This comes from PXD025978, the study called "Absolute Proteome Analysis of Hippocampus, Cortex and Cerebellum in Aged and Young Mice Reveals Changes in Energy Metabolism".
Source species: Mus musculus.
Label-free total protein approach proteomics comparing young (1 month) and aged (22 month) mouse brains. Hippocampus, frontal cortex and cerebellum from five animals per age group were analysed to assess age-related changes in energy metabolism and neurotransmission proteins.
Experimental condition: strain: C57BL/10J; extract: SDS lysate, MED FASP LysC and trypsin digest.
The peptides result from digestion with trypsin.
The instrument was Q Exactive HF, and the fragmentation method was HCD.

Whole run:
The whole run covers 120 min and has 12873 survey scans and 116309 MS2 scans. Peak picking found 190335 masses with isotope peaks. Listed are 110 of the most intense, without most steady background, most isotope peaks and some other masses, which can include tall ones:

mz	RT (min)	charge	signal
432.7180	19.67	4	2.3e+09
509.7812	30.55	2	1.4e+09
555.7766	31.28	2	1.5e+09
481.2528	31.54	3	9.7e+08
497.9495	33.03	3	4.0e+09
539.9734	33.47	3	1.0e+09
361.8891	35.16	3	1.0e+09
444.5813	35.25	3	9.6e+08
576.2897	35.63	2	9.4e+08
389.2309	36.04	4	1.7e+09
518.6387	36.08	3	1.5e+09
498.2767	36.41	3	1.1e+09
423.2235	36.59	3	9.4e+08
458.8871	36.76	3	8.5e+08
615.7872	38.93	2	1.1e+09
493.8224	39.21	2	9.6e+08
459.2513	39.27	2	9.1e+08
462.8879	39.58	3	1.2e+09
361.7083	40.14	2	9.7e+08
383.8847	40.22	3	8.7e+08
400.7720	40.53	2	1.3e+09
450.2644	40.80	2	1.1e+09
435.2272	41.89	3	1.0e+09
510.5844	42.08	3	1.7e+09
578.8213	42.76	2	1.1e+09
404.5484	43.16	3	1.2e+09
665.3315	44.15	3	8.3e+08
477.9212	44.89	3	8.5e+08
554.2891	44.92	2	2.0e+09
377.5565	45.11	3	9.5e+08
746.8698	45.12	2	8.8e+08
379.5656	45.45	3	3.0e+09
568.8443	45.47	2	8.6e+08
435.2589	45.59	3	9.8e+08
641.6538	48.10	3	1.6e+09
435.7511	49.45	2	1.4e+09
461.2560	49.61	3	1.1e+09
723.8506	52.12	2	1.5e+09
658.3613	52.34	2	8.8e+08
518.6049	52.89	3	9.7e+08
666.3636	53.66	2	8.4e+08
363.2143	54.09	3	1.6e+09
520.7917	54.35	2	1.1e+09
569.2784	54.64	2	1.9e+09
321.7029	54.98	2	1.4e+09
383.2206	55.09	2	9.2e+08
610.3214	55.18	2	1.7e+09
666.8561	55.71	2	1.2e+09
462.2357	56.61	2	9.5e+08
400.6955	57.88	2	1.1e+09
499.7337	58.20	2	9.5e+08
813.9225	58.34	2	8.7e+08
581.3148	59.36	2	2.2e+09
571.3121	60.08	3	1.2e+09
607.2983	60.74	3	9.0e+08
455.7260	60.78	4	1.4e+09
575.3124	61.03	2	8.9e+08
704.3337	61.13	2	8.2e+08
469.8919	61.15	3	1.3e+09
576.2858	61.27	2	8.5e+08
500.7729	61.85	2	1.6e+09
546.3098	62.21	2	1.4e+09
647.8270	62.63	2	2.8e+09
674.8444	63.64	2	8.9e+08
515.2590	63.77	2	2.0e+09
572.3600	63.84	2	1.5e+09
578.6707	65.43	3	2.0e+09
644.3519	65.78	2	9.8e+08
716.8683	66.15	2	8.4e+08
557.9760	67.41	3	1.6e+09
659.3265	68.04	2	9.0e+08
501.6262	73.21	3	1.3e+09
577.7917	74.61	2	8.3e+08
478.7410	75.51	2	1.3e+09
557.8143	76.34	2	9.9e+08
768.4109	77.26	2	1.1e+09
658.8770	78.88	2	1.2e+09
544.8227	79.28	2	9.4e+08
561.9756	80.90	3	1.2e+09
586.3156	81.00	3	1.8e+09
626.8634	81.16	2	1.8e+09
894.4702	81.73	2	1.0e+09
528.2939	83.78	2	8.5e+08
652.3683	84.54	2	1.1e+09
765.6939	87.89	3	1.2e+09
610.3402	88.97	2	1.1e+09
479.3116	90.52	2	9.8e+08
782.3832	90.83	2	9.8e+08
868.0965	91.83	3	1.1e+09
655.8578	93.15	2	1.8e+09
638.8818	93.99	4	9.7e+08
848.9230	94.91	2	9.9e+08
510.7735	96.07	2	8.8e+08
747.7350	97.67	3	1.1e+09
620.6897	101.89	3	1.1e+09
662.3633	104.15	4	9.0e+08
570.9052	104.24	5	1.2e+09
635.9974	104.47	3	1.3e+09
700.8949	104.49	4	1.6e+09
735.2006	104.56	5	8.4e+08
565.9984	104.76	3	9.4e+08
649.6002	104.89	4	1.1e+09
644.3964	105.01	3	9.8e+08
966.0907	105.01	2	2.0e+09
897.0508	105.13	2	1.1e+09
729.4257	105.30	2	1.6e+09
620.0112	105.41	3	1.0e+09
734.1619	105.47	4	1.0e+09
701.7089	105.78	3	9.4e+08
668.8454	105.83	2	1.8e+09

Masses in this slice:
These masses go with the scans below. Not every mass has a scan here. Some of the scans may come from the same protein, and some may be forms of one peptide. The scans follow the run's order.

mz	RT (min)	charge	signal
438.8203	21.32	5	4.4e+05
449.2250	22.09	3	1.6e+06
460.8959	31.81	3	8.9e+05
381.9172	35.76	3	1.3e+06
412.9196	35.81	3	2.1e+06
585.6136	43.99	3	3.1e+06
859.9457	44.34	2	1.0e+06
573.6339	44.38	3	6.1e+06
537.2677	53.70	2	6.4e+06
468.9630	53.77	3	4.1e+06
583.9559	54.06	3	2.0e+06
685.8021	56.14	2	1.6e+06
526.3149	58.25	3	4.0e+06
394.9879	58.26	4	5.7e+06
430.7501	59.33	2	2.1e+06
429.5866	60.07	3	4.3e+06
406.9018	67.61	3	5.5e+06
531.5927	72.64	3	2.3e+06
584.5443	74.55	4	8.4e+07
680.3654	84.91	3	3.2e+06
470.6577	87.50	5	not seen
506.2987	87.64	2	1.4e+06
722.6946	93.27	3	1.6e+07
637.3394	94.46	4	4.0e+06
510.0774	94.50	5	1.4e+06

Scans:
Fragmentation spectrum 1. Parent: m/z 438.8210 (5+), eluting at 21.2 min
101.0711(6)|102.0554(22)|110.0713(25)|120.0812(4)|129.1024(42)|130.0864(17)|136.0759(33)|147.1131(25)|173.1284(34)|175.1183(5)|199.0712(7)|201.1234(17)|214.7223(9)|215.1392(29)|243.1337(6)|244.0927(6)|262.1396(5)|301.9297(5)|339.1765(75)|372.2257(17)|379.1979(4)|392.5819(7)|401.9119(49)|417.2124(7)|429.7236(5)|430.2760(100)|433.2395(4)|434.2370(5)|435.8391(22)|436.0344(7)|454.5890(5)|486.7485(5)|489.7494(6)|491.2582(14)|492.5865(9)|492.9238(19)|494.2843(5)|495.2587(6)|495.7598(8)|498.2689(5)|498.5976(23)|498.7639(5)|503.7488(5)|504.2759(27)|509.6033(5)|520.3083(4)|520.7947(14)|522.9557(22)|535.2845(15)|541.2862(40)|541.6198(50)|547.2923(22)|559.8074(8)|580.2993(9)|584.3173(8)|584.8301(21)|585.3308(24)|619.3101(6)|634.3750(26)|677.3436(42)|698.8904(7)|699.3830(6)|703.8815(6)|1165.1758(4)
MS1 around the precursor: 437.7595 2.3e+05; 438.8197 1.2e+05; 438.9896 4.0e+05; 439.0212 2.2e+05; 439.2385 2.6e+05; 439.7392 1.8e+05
Proposed sequence: none found

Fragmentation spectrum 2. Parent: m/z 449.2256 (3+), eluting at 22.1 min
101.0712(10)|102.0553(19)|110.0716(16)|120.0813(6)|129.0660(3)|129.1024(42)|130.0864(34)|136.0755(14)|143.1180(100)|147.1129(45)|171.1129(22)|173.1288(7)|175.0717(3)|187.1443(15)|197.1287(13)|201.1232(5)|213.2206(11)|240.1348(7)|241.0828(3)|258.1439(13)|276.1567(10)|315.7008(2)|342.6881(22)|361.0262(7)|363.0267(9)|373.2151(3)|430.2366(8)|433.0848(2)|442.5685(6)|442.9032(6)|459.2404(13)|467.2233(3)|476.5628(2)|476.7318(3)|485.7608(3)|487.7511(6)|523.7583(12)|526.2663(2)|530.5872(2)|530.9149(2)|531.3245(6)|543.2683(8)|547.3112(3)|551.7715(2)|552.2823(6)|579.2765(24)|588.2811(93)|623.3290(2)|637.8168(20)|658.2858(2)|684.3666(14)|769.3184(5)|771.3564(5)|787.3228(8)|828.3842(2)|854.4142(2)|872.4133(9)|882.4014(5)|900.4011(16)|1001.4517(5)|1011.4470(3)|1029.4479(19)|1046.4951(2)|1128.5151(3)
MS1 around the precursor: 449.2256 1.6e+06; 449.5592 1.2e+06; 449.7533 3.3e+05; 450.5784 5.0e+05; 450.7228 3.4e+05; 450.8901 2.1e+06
Proposed sequence: AVEEERENLEK, probability 99%
Protein: Coiled-coil domain containing 91 (Ccdc91, Q0P6I6)
Identified fragments: 102.0553 -> E immonium; 129.1024 -> y1-18; 130.0864 -> y1-17; 143.1180 -> a2; 147.1129 -> y1; 171.1129 -> b2; 258.1439 -> y2-18; 276.1567 -> y2; 459.2404 -> y7^2; 523.7583 -> y8^2; 579.2765 -> y9-18^2; 588.2811 -> y9^2; 637.8168 -> y10^2; 1046.4951 -> y8

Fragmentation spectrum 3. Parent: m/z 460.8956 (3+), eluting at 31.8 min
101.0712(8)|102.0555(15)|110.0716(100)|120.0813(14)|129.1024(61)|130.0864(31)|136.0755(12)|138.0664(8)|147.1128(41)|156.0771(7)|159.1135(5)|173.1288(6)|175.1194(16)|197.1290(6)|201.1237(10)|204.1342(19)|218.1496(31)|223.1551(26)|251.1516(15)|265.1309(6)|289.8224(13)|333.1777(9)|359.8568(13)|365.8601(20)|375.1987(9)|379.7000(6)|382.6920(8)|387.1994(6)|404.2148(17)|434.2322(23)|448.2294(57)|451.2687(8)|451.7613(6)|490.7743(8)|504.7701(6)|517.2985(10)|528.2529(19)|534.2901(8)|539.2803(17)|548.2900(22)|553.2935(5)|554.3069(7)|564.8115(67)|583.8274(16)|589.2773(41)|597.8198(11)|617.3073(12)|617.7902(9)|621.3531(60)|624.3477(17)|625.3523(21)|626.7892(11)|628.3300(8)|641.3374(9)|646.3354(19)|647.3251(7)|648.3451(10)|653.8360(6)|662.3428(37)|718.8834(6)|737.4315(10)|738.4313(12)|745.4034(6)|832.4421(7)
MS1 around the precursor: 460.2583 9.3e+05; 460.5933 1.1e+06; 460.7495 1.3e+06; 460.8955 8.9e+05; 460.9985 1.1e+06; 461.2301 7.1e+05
Proposed sequence: TRMLDCVRSDGK, probability 45%; alternatively something unlisted, probability 55%
Protein: Thrombospondin type-1 domain-containing protein 7A (Thsd7a, Q69ZU6), if the peptide is right
Identified fragments: 129.1024 -> y1-18; 130.0864 -> y1-17; 147.1128 -> y1; 204.1342 -> y2; 382.6920 -> y7^2; 589.2773 -> b10^2; 617.3073 -> b5; 617.7902 -> b11^2
Probably co-isolated: RTESRQHLSVELADAK (4+, m/z 460.75): 218.1496 -> y2; 333.1777 -> y3; 387.1994 -> b3; 404.2148 -> y4; 517.2985 -> y5; 832.4421 -> y8

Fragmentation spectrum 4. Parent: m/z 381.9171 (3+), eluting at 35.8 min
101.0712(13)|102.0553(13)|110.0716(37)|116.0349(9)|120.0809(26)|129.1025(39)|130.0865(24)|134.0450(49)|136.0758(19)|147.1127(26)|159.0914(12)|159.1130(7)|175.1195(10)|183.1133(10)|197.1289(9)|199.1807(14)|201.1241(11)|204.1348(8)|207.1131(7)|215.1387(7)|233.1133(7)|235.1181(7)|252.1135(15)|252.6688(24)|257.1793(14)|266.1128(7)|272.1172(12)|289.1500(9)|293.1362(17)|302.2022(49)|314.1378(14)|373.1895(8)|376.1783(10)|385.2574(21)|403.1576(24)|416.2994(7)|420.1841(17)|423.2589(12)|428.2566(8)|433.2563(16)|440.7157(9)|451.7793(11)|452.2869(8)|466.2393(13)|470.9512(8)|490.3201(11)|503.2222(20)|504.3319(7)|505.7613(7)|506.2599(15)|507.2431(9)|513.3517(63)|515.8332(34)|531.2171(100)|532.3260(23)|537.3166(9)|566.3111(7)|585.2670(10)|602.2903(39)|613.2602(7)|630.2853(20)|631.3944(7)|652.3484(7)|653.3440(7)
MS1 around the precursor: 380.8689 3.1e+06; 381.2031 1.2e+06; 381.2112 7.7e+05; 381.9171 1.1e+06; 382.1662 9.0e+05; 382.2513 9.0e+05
Proposed sequence: LYRVVPIRK, probability 99%
Protein: Nardilysin (Nrdc, Q8BHG1)
Identified fragments: 129.1025 -> y1-18; 130.0865 -> y1-17; 136.0758 -> Y immonium; 147.1127 -> y1; 257.1793 -> y4^2; 416.2994 -> y3; 433.2563 -> b3; 490.3201 -> b8-18^2; 504.3319 -> a4; 513.3517 -> y4; 515.8332 -> y8^2; 532.3260 -> b4; 631.3944 -> b5

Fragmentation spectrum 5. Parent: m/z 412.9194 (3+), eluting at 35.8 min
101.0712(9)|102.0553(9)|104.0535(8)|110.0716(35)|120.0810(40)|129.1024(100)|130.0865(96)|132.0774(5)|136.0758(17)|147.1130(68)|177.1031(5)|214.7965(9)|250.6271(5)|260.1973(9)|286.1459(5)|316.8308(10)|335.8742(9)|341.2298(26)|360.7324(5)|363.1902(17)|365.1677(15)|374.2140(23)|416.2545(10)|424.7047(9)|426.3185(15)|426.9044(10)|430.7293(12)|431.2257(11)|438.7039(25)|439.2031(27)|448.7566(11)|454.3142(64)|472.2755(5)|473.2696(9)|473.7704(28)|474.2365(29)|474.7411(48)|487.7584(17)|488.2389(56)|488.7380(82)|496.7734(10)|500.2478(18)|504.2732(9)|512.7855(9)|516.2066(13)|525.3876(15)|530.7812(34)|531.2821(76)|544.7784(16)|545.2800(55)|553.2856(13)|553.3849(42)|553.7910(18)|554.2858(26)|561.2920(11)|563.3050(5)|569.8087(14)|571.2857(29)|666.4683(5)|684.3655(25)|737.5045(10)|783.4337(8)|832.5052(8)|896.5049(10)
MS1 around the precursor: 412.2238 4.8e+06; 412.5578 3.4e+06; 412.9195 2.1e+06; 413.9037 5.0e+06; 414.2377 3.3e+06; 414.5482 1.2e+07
Proposed sequence: RALIVLAHSEK, probability 99%
Protein: NAD(P)H dehydrogenase [quinone] 1 (Nqo1, Q64669)
Identified fragments: 102.0553 -> E immonium; 110.0716 -> H immonium; 129.1024 -> y1-18; 130.0865 -> y1-17; 147.1130 -> y1; 250.6271 -> y4^2; 286.1459 -> y5^2; 341.2298 -> b3; 363.1902 -> y3; 426.3185 -> a4; 454.3142 -> b4; 500.2478 -> y4; 525.3876 -> a5; 553.3849 -> b5; 571.2857 -> y5; 666.4683 -> b6; 684.3655 -> y6; 737.5045 -> b7; 783.4337 -> y7

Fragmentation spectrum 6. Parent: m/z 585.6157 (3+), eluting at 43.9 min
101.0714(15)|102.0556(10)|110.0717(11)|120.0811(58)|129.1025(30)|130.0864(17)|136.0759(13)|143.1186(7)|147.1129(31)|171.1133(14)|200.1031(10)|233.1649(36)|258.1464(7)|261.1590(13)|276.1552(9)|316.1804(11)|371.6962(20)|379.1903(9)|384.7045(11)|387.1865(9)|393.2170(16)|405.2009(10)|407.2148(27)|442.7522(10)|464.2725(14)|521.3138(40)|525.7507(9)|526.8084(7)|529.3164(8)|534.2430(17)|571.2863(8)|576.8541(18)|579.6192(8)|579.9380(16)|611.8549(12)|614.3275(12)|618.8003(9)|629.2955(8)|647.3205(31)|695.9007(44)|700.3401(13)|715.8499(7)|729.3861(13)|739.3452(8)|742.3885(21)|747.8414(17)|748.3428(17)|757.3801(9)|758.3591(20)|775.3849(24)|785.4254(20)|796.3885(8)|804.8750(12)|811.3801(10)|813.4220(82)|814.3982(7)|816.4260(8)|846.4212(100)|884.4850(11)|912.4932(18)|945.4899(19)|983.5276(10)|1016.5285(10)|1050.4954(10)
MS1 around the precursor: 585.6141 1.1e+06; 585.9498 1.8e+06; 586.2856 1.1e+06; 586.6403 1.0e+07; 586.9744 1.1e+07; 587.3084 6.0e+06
Proposed sequence: FLEESVSM[+15.9949]SPEERAK, probability 90%
Protein: Ubiquitin carboxyl-terminal hydrolase isozyme L3 (Uchl3, Q9JKB1) (or a close relative)
Identified fragments: 102.0556 -> E immonium; 120.0811 -> F immonium; 129.1025 -> y1-18; 130.0864 -> y1-17; 147.1129 -> y1; 233.1649 -> a2; 261.1590 -> b2; 525.7507 -> y9^2; 579.6192 -> parent-18^3; 579.9380 -> parent-17^3; 614.3275 -> y5-18; 618.8003 -> y11^2; 729.3861 -> y6; 747.8414 -> y13^2; 748.3428 -> y13^2 iso1; 804.8750 -> b14^2; 816.4260 -> y7; 1050.4954 -> y9

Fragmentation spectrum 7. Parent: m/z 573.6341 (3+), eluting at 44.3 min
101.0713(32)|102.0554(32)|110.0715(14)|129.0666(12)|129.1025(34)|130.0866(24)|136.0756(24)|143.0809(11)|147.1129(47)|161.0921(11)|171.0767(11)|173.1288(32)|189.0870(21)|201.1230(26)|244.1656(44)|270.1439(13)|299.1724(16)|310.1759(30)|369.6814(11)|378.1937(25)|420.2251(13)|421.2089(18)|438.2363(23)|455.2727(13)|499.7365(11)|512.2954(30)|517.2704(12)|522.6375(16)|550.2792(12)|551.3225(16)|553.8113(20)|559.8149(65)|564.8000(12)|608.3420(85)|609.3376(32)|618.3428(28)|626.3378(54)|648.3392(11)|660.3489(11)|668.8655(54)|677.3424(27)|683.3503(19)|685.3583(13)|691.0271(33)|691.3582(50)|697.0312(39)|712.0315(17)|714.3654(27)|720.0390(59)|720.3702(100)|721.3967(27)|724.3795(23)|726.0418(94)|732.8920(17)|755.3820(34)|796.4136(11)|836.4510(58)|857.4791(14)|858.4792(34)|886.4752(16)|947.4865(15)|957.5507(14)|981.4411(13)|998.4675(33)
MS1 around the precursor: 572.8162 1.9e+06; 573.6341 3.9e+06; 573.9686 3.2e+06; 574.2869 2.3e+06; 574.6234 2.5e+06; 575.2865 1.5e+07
Proposed sequence: LRNAGNEQDLGIQYK, probability 99%
Protein: Catenin alpha-1 (Ctnna1, P26231)
Identified fragments: 101.0713 -> Q immonium; 102.0554 -> E immonium; 129.1025 -> y1-18; 130.0866 -> y1-17; 136.0756 -> Y immonium; 147.1129 -> y1; 299.1724 -> int(GIQ); 310.1759 -> y2; 369.6814 -> b7-17^2; 378.1937 -> b7^2; 420.2251 -> y3-18; 421.2089 -> y3-17; 438.2363 -> y3; 455.2727 -> b4; 499.7365 -> b9^2; 512.2954 -> b5; 551.3225 -> y4; 608.3420 -> y5; 626.3378 -> b6; 755.3820 -> b7; 836.4510 -> y7; 947.4865 -> y8-17; 981.4411 -> b9-17; 998.4675 -> b9

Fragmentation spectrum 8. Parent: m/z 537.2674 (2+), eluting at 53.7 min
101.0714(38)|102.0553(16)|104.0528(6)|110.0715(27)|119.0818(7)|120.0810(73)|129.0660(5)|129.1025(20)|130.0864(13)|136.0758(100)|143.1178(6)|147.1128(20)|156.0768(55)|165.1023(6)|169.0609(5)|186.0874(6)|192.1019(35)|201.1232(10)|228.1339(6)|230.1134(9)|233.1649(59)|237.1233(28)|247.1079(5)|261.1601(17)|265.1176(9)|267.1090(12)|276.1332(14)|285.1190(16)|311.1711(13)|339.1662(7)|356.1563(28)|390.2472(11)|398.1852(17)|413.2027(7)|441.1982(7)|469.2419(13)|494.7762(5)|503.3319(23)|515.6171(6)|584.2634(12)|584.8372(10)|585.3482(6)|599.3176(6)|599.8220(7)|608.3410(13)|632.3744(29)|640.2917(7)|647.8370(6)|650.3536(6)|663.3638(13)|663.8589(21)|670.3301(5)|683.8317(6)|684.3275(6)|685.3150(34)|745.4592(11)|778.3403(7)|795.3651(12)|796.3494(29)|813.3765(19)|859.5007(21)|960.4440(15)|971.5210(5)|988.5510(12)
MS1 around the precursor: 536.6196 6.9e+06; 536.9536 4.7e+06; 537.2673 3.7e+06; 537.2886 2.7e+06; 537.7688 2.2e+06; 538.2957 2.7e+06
Proposed sequence: IFQTDIAEH, probability 99%
Protein: Arginine-hydroxylase NDUFAF5, mitochondrial (Ndufaf5, A2APY7)
Identified fragments: 101.0714 -> Q immonium; 102.0553 -> E immonium; 110.0715 -> H immonium; 120.0810 -> F immonium; 156.0768 -> y1; 230.1134 -> int(QT); 233.1649 -> a2; 261.1601 -> b2; 267.1090 -> y2-18; 276.1332 -> int(FQ); 285.1190 -> y2; 356.1563 -> y3; 398.1852 -> y7-18^2; 469.2419 -> y4; 584.2634 -> y5; 685.3150 -> y6; 795.3651 -> y7-18; 796.3494 -> y7-17; 813.3765 -> y7; 960.4440 -> y8

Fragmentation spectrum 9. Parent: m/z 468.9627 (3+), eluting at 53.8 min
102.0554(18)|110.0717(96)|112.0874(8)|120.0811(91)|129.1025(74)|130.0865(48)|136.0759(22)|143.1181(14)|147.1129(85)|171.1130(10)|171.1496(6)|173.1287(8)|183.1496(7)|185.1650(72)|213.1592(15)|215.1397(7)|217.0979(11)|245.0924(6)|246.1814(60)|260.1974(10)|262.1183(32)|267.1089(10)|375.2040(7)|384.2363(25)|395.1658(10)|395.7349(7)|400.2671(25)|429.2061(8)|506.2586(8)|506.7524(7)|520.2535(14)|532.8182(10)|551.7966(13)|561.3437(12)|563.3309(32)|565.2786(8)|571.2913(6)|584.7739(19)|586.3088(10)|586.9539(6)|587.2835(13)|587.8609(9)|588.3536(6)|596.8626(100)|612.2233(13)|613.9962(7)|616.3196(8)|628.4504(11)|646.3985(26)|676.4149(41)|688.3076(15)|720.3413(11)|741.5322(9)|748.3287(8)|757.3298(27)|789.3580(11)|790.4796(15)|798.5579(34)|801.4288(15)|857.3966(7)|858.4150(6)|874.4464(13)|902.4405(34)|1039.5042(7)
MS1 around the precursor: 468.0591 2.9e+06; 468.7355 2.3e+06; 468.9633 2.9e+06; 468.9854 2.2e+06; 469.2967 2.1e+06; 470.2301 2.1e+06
Proposed sequence: LVAGEHGLIIRVK, probability 99%
Protein: Nardilysin (Nrdc, Q8BHG1)
Identified fragments: 102.0554 -> E immonium; 110.0717 -> H immonium; 112.0874 -> R-17 immonium; 129.1025 -> y1-18; 130.0865 -> y1-17; 143.1181 -> int(VA-28); 147.1129 -> y1; 171.1130 -> int(VA); 185.1650 -> a2; 213.1592 -> b2; 246.1814 -> y2; 267.1089 -> int(EH); 395.1658 -> int(AGEH); 561.3437 -> y10^2; 587.8609 -> y11-18^2; 588.3536 -> y11-17^2; 596.8626 -> y11^2; 628.4504 -> y5; 646.3985 -> y12^2; 741.5322 -> y6; 798.5579 -> y7

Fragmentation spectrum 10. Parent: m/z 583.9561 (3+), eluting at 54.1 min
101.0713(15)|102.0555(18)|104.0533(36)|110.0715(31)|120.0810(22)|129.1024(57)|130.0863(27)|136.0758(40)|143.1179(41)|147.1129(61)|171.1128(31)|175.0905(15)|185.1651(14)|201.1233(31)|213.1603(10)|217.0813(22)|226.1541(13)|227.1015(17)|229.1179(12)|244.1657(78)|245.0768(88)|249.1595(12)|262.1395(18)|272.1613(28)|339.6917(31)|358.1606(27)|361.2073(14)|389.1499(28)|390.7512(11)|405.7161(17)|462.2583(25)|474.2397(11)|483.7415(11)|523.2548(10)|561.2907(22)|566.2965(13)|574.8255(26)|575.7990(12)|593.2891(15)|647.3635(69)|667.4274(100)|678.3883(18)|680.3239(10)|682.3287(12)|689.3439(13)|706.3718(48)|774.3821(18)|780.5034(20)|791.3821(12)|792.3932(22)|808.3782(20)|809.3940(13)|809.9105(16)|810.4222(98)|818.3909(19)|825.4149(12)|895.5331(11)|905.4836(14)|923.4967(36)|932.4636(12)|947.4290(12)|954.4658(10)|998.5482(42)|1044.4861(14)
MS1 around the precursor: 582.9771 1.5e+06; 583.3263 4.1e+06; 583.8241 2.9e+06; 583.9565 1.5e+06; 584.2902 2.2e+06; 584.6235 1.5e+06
Proposed sequence: MASRFLPEEQAEVDK, probability 99%
Protein: MTOR-associated protein MEAK7 (Meak7, Q8K0P3)
Identified fragments: 101.0713 -> Q immonium; 102.0555 -> E immonium; 104.0533 -> M immonium; 120.0810 -> F immonium; 129.1024 -> y1-18; 130.0863 -> y1-17; 147.1129 -> y1; 175.0905 -> a2; 262.1395 -> y2; 361.2073 -> y3; 561.2907 -> y5; 593.2891 -> b5; 689.3439 -> y6; 706.3718 -> b6; 774.3821 -> y13^2; 809.9105 -> y14^2; 818.3909 -> y7; 932.4636 -> b8; 947.4290 -> y8; 1044.4861 -> y9

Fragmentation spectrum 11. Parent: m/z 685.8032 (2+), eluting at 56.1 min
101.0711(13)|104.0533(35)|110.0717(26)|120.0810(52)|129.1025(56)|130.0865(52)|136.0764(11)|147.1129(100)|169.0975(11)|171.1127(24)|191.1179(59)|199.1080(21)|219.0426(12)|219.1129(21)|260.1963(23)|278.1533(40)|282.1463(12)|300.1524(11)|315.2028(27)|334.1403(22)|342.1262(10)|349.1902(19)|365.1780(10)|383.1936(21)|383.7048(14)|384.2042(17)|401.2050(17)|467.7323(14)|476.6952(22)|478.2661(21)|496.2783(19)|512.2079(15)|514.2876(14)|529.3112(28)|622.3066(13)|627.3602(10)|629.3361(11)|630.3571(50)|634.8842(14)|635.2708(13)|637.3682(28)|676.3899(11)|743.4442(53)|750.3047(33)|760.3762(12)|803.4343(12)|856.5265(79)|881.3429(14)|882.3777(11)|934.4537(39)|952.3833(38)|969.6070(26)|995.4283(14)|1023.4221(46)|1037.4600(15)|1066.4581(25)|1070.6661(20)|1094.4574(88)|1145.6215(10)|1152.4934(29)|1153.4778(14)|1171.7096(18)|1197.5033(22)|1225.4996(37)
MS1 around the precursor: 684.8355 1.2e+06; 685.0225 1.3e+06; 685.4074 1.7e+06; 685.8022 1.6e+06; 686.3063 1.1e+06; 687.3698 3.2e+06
Proposed sequence: AFDCPETEYPAK, probability 99%
Protein: Nardilysin (Nrdc, Q8BHG1)
Identified fragments: 120.0810 -> F immonium; 129.1025 -> y1-18; 130.0865 -> y1-17; 136.0764 -> Y immonium; 147.1129 -> y1; 191.1179 -> a2; 219.1129 -> b2; 315.2028 -> y3; 334.1403 -> b3; 467.7323 -> y8^2; 478.2661 -> y4; 934.4537 -> y8; 1037.4600 -> y9; 1152.4934 -> y10

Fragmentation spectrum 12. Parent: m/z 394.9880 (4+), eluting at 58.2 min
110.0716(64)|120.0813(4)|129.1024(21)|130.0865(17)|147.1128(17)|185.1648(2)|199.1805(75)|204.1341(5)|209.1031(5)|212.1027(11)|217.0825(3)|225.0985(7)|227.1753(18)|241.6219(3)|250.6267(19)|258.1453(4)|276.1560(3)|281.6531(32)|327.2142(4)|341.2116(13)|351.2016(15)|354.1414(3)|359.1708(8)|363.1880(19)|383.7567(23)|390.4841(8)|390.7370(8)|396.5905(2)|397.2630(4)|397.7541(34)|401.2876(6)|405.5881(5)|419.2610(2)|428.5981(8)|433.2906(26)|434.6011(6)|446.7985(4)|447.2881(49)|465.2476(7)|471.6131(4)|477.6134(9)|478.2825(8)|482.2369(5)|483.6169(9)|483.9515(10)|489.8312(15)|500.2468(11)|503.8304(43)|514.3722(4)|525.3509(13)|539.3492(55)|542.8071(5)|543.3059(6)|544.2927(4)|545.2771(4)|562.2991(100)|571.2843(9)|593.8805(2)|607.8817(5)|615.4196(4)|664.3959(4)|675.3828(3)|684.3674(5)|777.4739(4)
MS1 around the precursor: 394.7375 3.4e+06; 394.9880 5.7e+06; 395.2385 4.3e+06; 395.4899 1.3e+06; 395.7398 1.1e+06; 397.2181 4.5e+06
Compared with scan 5, this peptide measures about 340.19 Da heavier. Shared peaks include that scan's y1, y3, y4, y4^2, y5 and y6.
Proposed sequence: [+42.0106]-AARRALIVLAHSEK, probability 99%
Protein: NAD(P)H dehydrogenase [quinone] 1 (Nqo1, Q64669)
Identified fragments: 110.0716 -> H immonium; 129.1024 -> y1-18; 130.0865 -> y1-17; 147.1128 -> y1; 199.1805 -> int(LI-28); 209.1031 -> int(AH); 217.0825 -> int(SE); 225.0985 -> int(HS); 227.1753 -> int(LI); 241.6219 -> y4-18^2; 250.6267 -> y4^2; 258.1453 -> y2-18; 276.1560 -> y2; 341.2116 -> b6^2; 354.1414 -> int(HSE); 363.1880 -> y3; 390.4841 -> parent-18^4; 390.7370 -> parent-18^4 iso1; 397.7541 -> b7^2; 405.5881 -> b11^3; 434.6011 -> b12^3; 447.2881 -> b8^2; 477.6134 -> b13^3; 482.2369 -> y4-18; 500.2468 -> y4; 503.8304 -> b9^2; 539.3492 -> b10^2; 571.2843 -> y5; 607.8817 -> b11^2; 664.3959 -> b6-17; 684.3674 -> y6; 777.4739 -> b7-17

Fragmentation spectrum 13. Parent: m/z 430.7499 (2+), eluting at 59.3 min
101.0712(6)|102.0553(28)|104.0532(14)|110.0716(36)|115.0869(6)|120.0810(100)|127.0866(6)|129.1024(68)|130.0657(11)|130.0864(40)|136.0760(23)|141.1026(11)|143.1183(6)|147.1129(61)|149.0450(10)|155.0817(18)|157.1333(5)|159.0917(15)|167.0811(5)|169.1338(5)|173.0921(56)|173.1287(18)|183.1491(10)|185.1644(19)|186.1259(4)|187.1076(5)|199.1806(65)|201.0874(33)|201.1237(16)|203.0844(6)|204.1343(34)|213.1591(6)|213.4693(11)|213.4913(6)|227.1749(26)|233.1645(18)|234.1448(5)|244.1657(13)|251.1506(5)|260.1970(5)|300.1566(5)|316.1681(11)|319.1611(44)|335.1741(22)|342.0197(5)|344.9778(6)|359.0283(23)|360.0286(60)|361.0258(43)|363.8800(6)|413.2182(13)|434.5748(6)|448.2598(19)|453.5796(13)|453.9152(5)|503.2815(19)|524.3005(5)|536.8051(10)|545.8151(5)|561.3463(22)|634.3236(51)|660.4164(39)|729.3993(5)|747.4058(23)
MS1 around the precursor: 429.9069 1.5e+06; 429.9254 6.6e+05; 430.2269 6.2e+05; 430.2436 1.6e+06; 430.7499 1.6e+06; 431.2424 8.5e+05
Proposed sequence: AEVLLGMK, probability 98%
Protein: Thrombospondin type-1 domain-containing protein 7A (Thsd7a, Q69ZU6)
Identified fragments: 102.0553 -> E immonium; 104.0532 -> M immonium; 129.1024 -> y1-18; 130.0864 -> y1-17; 147.1129 -> y1; 173.0921 -> a2; 201.0874 -> b2; 300.1566 -> b3; 335.1741 -> y3; 448.2598 -> y4; 561.3463 -> y5; 660.4164 -> y6

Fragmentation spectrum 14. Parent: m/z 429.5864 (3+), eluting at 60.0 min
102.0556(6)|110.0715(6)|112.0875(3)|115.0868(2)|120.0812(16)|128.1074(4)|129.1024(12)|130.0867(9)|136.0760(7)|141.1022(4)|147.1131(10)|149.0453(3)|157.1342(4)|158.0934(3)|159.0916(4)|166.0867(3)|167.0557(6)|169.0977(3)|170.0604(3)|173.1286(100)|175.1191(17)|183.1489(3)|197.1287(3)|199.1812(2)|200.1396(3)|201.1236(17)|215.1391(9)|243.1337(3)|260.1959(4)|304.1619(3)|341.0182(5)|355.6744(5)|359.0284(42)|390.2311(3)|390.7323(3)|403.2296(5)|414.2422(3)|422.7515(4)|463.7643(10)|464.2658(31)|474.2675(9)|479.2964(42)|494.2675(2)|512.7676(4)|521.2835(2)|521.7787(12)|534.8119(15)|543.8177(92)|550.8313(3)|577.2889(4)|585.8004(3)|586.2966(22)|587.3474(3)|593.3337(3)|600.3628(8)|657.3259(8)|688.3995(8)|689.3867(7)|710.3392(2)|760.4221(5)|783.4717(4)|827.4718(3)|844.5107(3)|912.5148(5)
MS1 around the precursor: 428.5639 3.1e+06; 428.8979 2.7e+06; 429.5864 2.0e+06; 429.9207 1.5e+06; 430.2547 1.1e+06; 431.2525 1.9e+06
Proposed sequence: SLEIRTLAVER, probability 99%
Protein: Catenin alpha-1 (Ctnna1, P26231)
Identified fragments: 102.0556 -> E immonium; 112.0875 -> R-17 immonium; 158.0934 -> y1-17; 173.1286 -> a2; 175.1191 -> y1; 197.1287 -> int(TL-18); 201.1236 -> b2; 215.1391 -> int(TL); 243.1337 -> int(LE); 304.1619 -> y2; 403.2296 -> y3; 414.2422 -> y7-17^2; 422.7515 -> y7^2; 474.2675 -> y4; 479.2964 -> y8^2; 534.8119 -> y9-18^2; 543.8177 -> y9^2; 587.3474 -> y5; 600.3628 -> y10^2; 688.3995 -> y6; 827.4718 -> y7-17

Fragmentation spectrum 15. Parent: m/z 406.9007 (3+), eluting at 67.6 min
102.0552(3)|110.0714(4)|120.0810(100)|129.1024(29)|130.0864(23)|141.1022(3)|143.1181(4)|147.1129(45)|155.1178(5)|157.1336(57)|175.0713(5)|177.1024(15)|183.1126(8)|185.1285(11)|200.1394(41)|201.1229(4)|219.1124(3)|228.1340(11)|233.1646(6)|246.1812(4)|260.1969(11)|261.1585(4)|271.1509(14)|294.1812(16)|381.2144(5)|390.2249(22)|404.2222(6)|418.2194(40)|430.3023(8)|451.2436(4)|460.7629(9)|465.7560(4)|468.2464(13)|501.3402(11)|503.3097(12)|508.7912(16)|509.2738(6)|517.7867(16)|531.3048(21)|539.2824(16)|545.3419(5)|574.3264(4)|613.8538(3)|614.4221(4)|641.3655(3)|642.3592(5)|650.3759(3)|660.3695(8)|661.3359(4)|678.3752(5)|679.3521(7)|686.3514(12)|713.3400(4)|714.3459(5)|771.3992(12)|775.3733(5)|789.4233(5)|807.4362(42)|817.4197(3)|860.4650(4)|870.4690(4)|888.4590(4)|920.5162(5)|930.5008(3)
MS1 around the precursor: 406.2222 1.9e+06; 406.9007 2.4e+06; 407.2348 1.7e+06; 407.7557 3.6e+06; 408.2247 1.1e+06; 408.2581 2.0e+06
Proposed sequence: ALNIFDRELK, probability 99%
Protein: Arginine-hydroxylase NDUFAF5, mitochondrial (Ndufaf5, A2APY7)
Identified fragments: 102.0552 -> E immonium; 120.0810 -> F immonium; 129.1024 -> y1-18; 130.0864 -> y1-17; 147.1129 -> y1; 157.1336 -> a2; 185.1285 -> b2; 200.1394 -> int(LN-28); 228.1340 -> int(LN); 233.1646 -> int(IF-28); 260.1969 -> y2; 261.1585 -> int(IF); 404.2222 -> y6^2; 460.7629 -> y7^2; 509.2738 -> y8-17^2; 517.7867 -> y8^2; 545.3419 -> y4; 574.3264 -> y9^2; 642.3592 -> y5-18; 660.3695 -> y5; 789.4233 -> y6-18; 807.4362 -> y6; 920.5162 -> y7
Probably co-isolated: RNFLFASSFK (3+, m/z 406.22): 271.1509 -> b2; 294.1812 -> y2; 381.2144 -> y3; 418.2194 -> b3; 468.2464 -> y4; 531.3048 -> b4; 539.2824 -> y5; 678.3752 -> b5; 686.3514 -> y6

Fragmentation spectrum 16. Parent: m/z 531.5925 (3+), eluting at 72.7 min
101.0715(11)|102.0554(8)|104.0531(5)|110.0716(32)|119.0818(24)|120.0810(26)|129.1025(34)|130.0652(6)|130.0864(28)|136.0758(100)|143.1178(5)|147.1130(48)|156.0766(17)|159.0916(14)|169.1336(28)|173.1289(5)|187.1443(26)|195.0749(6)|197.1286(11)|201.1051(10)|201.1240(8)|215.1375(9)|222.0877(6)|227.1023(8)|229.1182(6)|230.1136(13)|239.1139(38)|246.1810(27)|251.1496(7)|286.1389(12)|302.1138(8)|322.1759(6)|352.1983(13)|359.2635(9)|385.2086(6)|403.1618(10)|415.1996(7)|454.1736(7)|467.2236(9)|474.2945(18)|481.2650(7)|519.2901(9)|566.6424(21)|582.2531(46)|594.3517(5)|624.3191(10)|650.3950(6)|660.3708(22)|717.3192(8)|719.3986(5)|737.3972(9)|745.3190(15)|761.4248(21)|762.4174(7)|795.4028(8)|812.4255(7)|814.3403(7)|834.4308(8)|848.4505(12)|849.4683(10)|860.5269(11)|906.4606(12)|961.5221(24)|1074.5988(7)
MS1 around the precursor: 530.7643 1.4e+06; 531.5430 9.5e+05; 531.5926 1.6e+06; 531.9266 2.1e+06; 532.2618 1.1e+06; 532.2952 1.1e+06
Proposed sequence: THIDDYSTWDIVK, probability 99%
Protein: Palmitoyltransferase ZDHHC17 (Zdhhc17, Q80TN5)
Identified fragments: 110.0716 -> H immonium; 129.1025 -> y1-18; 130.0864 -> y1-17; 136.0758 -> Y immonium; 147.1130 -> y1; 159.0916 -> W immonium; 201.1240 -> int(ID-28); 229.1182 -> int(ID); 239.1139 -> b2; 246.1810 -> y2; 251.1496 -> int(HI); 302.1138 -> int(WD); 322.1759 -> y5-17^2; 352.1983 -> b3; 359.2635 -> y3; 403.1618 -> int(TWD); 415.1996 -> int(WDI); 467.2236 -> b4; 474.2945 -> y4; 582.2531 -> b5; 660.3708 -> y5; 717.3192 -> a6; 745.3190 -> b6; 761.4248 -> y6; 814.3403 -> b7-18; 848.4505 -> y7

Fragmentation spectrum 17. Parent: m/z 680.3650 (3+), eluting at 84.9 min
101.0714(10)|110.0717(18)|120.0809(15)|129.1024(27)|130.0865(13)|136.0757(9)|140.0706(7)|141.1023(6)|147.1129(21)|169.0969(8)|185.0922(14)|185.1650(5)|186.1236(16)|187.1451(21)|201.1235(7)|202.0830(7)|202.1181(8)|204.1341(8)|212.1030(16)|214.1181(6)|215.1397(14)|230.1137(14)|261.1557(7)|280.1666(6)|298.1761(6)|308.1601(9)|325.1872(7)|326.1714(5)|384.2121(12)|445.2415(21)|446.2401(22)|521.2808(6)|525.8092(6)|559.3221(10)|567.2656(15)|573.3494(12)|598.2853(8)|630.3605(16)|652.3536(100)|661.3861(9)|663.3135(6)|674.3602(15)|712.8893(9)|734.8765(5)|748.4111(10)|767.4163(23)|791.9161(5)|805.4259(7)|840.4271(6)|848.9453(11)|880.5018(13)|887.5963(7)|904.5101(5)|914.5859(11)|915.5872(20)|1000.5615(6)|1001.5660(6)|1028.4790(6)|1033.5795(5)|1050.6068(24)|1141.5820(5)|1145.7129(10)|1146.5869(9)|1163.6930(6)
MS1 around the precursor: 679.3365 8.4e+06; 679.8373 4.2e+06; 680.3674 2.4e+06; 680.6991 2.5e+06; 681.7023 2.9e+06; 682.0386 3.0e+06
Proposed sequence: QTISNACGTIGLIHAIANNK, probability 99%
Protein: Ubiquitin carboxyl-terminal hydrolase isozyme L3 (Uchl3, Q9JKB1)
Identified fragments: 101.0714 -> a1; 110.0717 -> H immonium; 129.1024 -> y1-18; 130.0865 -> y1-17; 147.1129 -> y1; 187.1451 -> int(TI-28); 201.1235 -> int(IS); 202.0830 -> int(SN); 202.1181 -> a2; 212.1030 -> b2-18; 215.1397 -> int(TI); 230.1137 -> b2; 261.1557 -> y2; 280.1666 -> y5^2; 325.1872 -> b3-18; 326.1714 -> b3-17; 384.2121 -> y7^2; 446.2401 -> y4; 525.8092 -> y10^2; 559.3221 -> y5; 598.2853 -> b6-17; 630.3605 -> y6; 661.3861 -> y13^2; 674.3602 -> parent-18^3; 712.8893 -> y14^2; 748.4111 -> y15^2; 767.4163 -> y7; 805.4259 -> y16^2; 840.4271 -> y17-17^2; 848.9453 -> y17^2; 880.5018 -> y8; 1028.4790 -> b11-18; 1033.5795 -> y10-17; 1050.6068 -> y10; 1141.5820 -> b12-18; 1163.6930 -> y11

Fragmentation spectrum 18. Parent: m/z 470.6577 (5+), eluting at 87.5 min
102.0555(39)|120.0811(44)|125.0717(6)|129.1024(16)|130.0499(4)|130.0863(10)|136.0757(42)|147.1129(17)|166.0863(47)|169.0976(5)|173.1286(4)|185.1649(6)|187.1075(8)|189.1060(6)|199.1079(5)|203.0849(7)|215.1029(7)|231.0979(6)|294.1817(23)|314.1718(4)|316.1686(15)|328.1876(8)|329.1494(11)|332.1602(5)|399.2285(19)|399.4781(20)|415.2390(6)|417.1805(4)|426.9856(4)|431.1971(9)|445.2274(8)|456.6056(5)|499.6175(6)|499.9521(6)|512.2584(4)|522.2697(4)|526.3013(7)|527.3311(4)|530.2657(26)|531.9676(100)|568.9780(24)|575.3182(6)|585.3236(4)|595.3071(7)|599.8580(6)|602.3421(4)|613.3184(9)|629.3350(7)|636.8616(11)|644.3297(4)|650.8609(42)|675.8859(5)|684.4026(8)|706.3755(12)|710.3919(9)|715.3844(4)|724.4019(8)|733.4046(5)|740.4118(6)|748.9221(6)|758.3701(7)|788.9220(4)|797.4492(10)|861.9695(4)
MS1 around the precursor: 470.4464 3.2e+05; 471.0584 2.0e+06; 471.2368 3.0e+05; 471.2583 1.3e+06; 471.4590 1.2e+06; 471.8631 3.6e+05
Proposed sequence: unassigned

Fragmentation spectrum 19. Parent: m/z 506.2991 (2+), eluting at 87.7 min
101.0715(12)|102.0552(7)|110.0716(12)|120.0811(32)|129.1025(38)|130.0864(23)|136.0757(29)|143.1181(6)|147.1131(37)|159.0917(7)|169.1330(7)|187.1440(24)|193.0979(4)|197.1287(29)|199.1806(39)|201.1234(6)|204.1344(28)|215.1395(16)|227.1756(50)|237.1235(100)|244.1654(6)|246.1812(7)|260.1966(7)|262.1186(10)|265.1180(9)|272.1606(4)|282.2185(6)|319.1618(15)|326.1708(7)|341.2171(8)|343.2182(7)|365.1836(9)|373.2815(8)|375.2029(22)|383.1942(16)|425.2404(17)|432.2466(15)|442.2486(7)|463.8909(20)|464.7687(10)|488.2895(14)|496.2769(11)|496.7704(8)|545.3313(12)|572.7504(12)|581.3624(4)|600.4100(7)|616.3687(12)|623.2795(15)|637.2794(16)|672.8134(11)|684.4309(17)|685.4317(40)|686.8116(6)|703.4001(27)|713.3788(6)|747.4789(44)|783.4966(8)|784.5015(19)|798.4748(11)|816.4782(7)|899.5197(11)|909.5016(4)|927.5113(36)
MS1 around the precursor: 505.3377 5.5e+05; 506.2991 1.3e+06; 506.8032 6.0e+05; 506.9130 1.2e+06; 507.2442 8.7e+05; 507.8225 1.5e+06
Proposed sequence: TYFNILIK, probability 98%
Protein: Nardilysin (Nrdc, Q8BHG1)
Identified fragments: 120.0811 -> F immonium; 129.1025 -> y1-18; 130.0864 -> y1-17; 136.0757 -> Y immonium; 147.1131 -> y1; 237.1235 -> a2; 260.1966 -> y2; 265.1180 -> b2; 341.2171 -> int(NIL); 373.2815 -> y3; 375.2029 -> int(FNI); 488.2895 -> int(FNIL); 600.4100 -> y5; 747.4789 -> y6

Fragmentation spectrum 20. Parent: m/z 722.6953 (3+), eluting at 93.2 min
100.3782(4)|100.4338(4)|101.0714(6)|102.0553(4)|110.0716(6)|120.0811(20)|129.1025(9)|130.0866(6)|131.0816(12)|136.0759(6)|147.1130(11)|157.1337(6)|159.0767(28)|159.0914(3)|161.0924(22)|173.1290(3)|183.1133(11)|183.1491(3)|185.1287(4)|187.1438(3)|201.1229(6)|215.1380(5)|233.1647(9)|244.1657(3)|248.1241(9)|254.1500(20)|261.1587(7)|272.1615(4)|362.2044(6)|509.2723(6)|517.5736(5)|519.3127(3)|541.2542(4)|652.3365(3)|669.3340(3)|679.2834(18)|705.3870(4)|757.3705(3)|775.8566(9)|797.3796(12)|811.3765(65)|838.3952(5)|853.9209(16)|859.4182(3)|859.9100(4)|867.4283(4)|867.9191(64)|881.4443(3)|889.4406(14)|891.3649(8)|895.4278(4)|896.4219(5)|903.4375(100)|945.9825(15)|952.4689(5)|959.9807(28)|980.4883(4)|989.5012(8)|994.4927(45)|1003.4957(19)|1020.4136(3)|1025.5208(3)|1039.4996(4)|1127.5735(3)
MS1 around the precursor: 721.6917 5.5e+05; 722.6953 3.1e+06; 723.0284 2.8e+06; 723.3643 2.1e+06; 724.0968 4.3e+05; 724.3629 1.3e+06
Proposed sequence: FMERDPDELRFNAIALSAA, probability 99%
Protein: Ubiquitin carboxyl-terminal hydrolase isozyme L3 (Uchl3, Q9JKB1) (or a close relative)
Identified fragments: 102.0553 -> E immonium; 120.0811 -> F immonium; 131.0816 -> int(SA-28); 157.1337 -> int(AI-28); 159.0767 -> int(SA); 161.0924 -> y2; 173.1290 -> int(LS-28); 183.1133 -> int(LS-18); 185.1287 -> int(AI); 201.1229 -> int(LS); 248.1241 -> y3; 254.1500 -> int(ALS-18); 272.1615 -> int(ALS); 679.2834 -> b5; 775.8566 -> b12^2; 811.3765 -> b13^2; 867.9191 -> b14^2; 891.3649 -> b7; 903.4375 -> b15^2; 959.9807 -> b16^2; 994.4927 -> b17-18^2; 1003.4957 -> b17^2; 1020.4136 -> b8

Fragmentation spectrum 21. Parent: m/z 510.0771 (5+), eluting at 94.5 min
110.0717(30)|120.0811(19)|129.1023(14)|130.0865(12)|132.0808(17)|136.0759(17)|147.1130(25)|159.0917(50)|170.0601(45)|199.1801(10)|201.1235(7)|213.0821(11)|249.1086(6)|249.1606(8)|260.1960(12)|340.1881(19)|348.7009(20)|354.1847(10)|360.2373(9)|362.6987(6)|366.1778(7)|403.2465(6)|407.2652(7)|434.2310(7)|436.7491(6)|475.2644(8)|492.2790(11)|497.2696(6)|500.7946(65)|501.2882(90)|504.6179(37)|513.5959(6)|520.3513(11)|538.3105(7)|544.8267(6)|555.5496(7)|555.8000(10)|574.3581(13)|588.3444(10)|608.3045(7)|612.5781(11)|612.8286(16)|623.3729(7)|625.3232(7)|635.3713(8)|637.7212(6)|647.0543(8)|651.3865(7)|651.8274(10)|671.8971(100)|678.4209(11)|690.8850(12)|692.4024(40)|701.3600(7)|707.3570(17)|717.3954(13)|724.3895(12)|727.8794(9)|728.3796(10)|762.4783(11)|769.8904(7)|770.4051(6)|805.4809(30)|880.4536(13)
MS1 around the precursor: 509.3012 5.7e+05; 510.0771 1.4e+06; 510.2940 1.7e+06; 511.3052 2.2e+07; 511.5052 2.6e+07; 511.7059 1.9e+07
Proposed sequence: VDLHFIALVHVDGHLYELDGRK, probability 90%
Protein: Ubiquitin carboxyl-terminal hydrolase isozyme L3 (Uchl3, Q9JKB1)
Identified fragments: 110.0717 -> H immonium; 120.0811 -> F immonium; 129.1023 -> y1-18; 130.0865 -> y1-17; 136.0759 -> Y immonium; 147.1130 -> y1; 159.0917 -> y4^3; 360.2373 -> y3; 366.1778 -> int(DLH); 475.2644 -> y4; 497.2696 -> y8^2; 513.5959 -> y13^3; 588.3444 -> y5; 651.8274 -> y11^2; 701.3600 -> y12^2; 717.3954 -> y6; 769.8904 -> y13^2; 880.4536 -> y7

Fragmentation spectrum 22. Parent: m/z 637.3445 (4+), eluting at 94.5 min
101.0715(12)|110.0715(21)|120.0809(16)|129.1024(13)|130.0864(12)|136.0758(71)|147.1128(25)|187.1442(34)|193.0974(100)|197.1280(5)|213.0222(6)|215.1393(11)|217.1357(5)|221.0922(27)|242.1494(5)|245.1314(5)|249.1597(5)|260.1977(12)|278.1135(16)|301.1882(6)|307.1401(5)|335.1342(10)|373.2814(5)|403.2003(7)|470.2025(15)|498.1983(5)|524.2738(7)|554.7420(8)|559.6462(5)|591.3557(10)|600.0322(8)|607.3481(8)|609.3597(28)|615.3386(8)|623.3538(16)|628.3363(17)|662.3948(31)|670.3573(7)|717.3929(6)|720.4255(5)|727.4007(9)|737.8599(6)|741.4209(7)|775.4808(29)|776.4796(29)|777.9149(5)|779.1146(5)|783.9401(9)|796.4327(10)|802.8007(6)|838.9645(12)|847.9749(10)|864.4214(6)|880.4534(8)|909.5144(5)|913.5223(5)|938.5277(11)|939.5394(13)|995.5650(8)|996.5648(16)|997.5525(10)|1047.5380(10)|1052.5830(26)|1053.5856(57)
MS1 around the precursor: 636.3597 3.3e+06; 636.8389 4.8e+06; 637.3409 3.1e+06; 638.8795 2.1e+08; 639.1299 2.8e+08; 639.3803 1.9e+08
The same neutral mass as scan 21, at another charge and at about the same time. Recurring here: that scan's y1, y6 and y7.
Proposed sequence: VDLHFIALVHVDGHLYELDGRK, probability 60%; alternatively something unlisted, probability 40%
Protein: Ubiquitin carboxyl-terminal hydrolase isozyme L3 (Uchl3, Q9JKB1), if the peptide is right
Identified fragments: 110.0715 -> H immonium; 120.0809 -> F immonium; 129.1024 -> y1-18; 130.0864 -> y1-17; 136.0758 -> Y immonium; 147.1128 -> y1; 717.3929 -> y6; 796.4327 -> b7; 880.4534 -> y7; 909.5144 -> b8

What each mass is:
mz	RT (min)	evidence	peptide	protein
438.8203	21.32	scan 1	no label	-
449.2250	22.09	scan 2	AVEEERENLEK	Ccdc91
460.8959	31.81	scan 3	TRMLDCVRSDGK (only a guess)	Thsd7a, if the peptide is right
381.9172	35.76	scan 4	LYRVVPIRK	Nrdc
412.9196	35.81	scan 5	RALIVLAHSEK	Nqo1
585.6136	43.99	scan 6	FLEESVSM[+15.9949]SPEERAK	Uchl3 (or a close relative)
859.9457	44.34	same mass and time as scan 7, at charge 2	LRNAGNEQDLGIQYK	Ctnna1
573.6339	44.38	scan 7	LRNAGNEQDLGIQYK	Ctnna1
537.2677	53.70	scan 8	IFQTDIAEH	Ndufaf5
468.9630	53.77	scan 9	LVAGEHGLIIRVK	Nrdc
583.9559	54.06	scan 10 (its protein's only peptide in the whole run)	MASRFLPEEQAEVDK	Meak7 (rests on one peptide)
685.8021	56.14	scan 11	AFDCPETEYPAK	Nrdc
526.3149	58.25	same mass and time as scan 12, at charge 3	[+42.0106]-AARRALIVLAHSEK	Nqo1
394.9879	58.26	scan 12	[+42.0106]-AARRALIVLAHSEK	Nqo1
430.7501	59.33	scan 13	AEVLLGMK	Thsd7a
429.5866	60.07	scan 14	SLEIRTLAVER	Ctnna1
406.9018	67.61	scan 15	ALNIFDRELK	Ndufaf5
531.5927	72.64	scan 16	THIDDYSTWDIVK	Zdhhc17
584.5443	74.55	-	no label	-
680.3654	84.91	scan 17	QTISNACGTIGLIHAIANNK	Uchl3
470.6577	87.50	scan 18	no label	-
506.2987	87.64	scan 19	TYFNILIK	Nrdc
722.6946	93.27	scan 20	FMERDPDELRFNAIALSAA	Uchl3 (or a close relative)
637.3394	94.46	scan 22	VDLHFIALVHVDGHLYELDGRK (uncertain)	Uchl3, if the peptide is right
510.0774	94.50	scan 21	VDLHFIALVHVDGHLYELDGRK	Uchl3

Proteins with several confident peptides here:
- Scans 4, 9, 11 and 19: 4 peptides of Nardilysin (Nrdc, Q8BHG1). These scans cover residues 439-447, 682-693, 763-775 and 812-819 of its 1161 residues.
- Scans 5 and 12: 2 peptides of NAD(P)H dehydrogenase [quinone] 1 (Nqo1, Q64669). These scans cover residues 2-15 of its 274 residues.
- Scans 6, 17, 20 and 21: 4 peptides of Ubiquitin carboxyl-terminal hydrolase isozyme L3 (Uchl3, Q9JKB1). These scans cover residues 89-108, 122-136, 166-187 and 212-230 of its 230 residues. 2 of the peptides could also come from a close relative. Scan 22 may belong here too.
- Scans 7 and 14: 2 peptides of Catenin alpha-1 (Ctnna1, P26231). These scans cover residues 17-27 and 164-178 of its 906 residues.
- Scans 8 and 15: 2 peptides of Arginine-hydroxylase NDUFAF5, mitochondrial (Ndufaf5, A2APY7). These scans cover residues 43-52 and 115-123 of its 343 residues.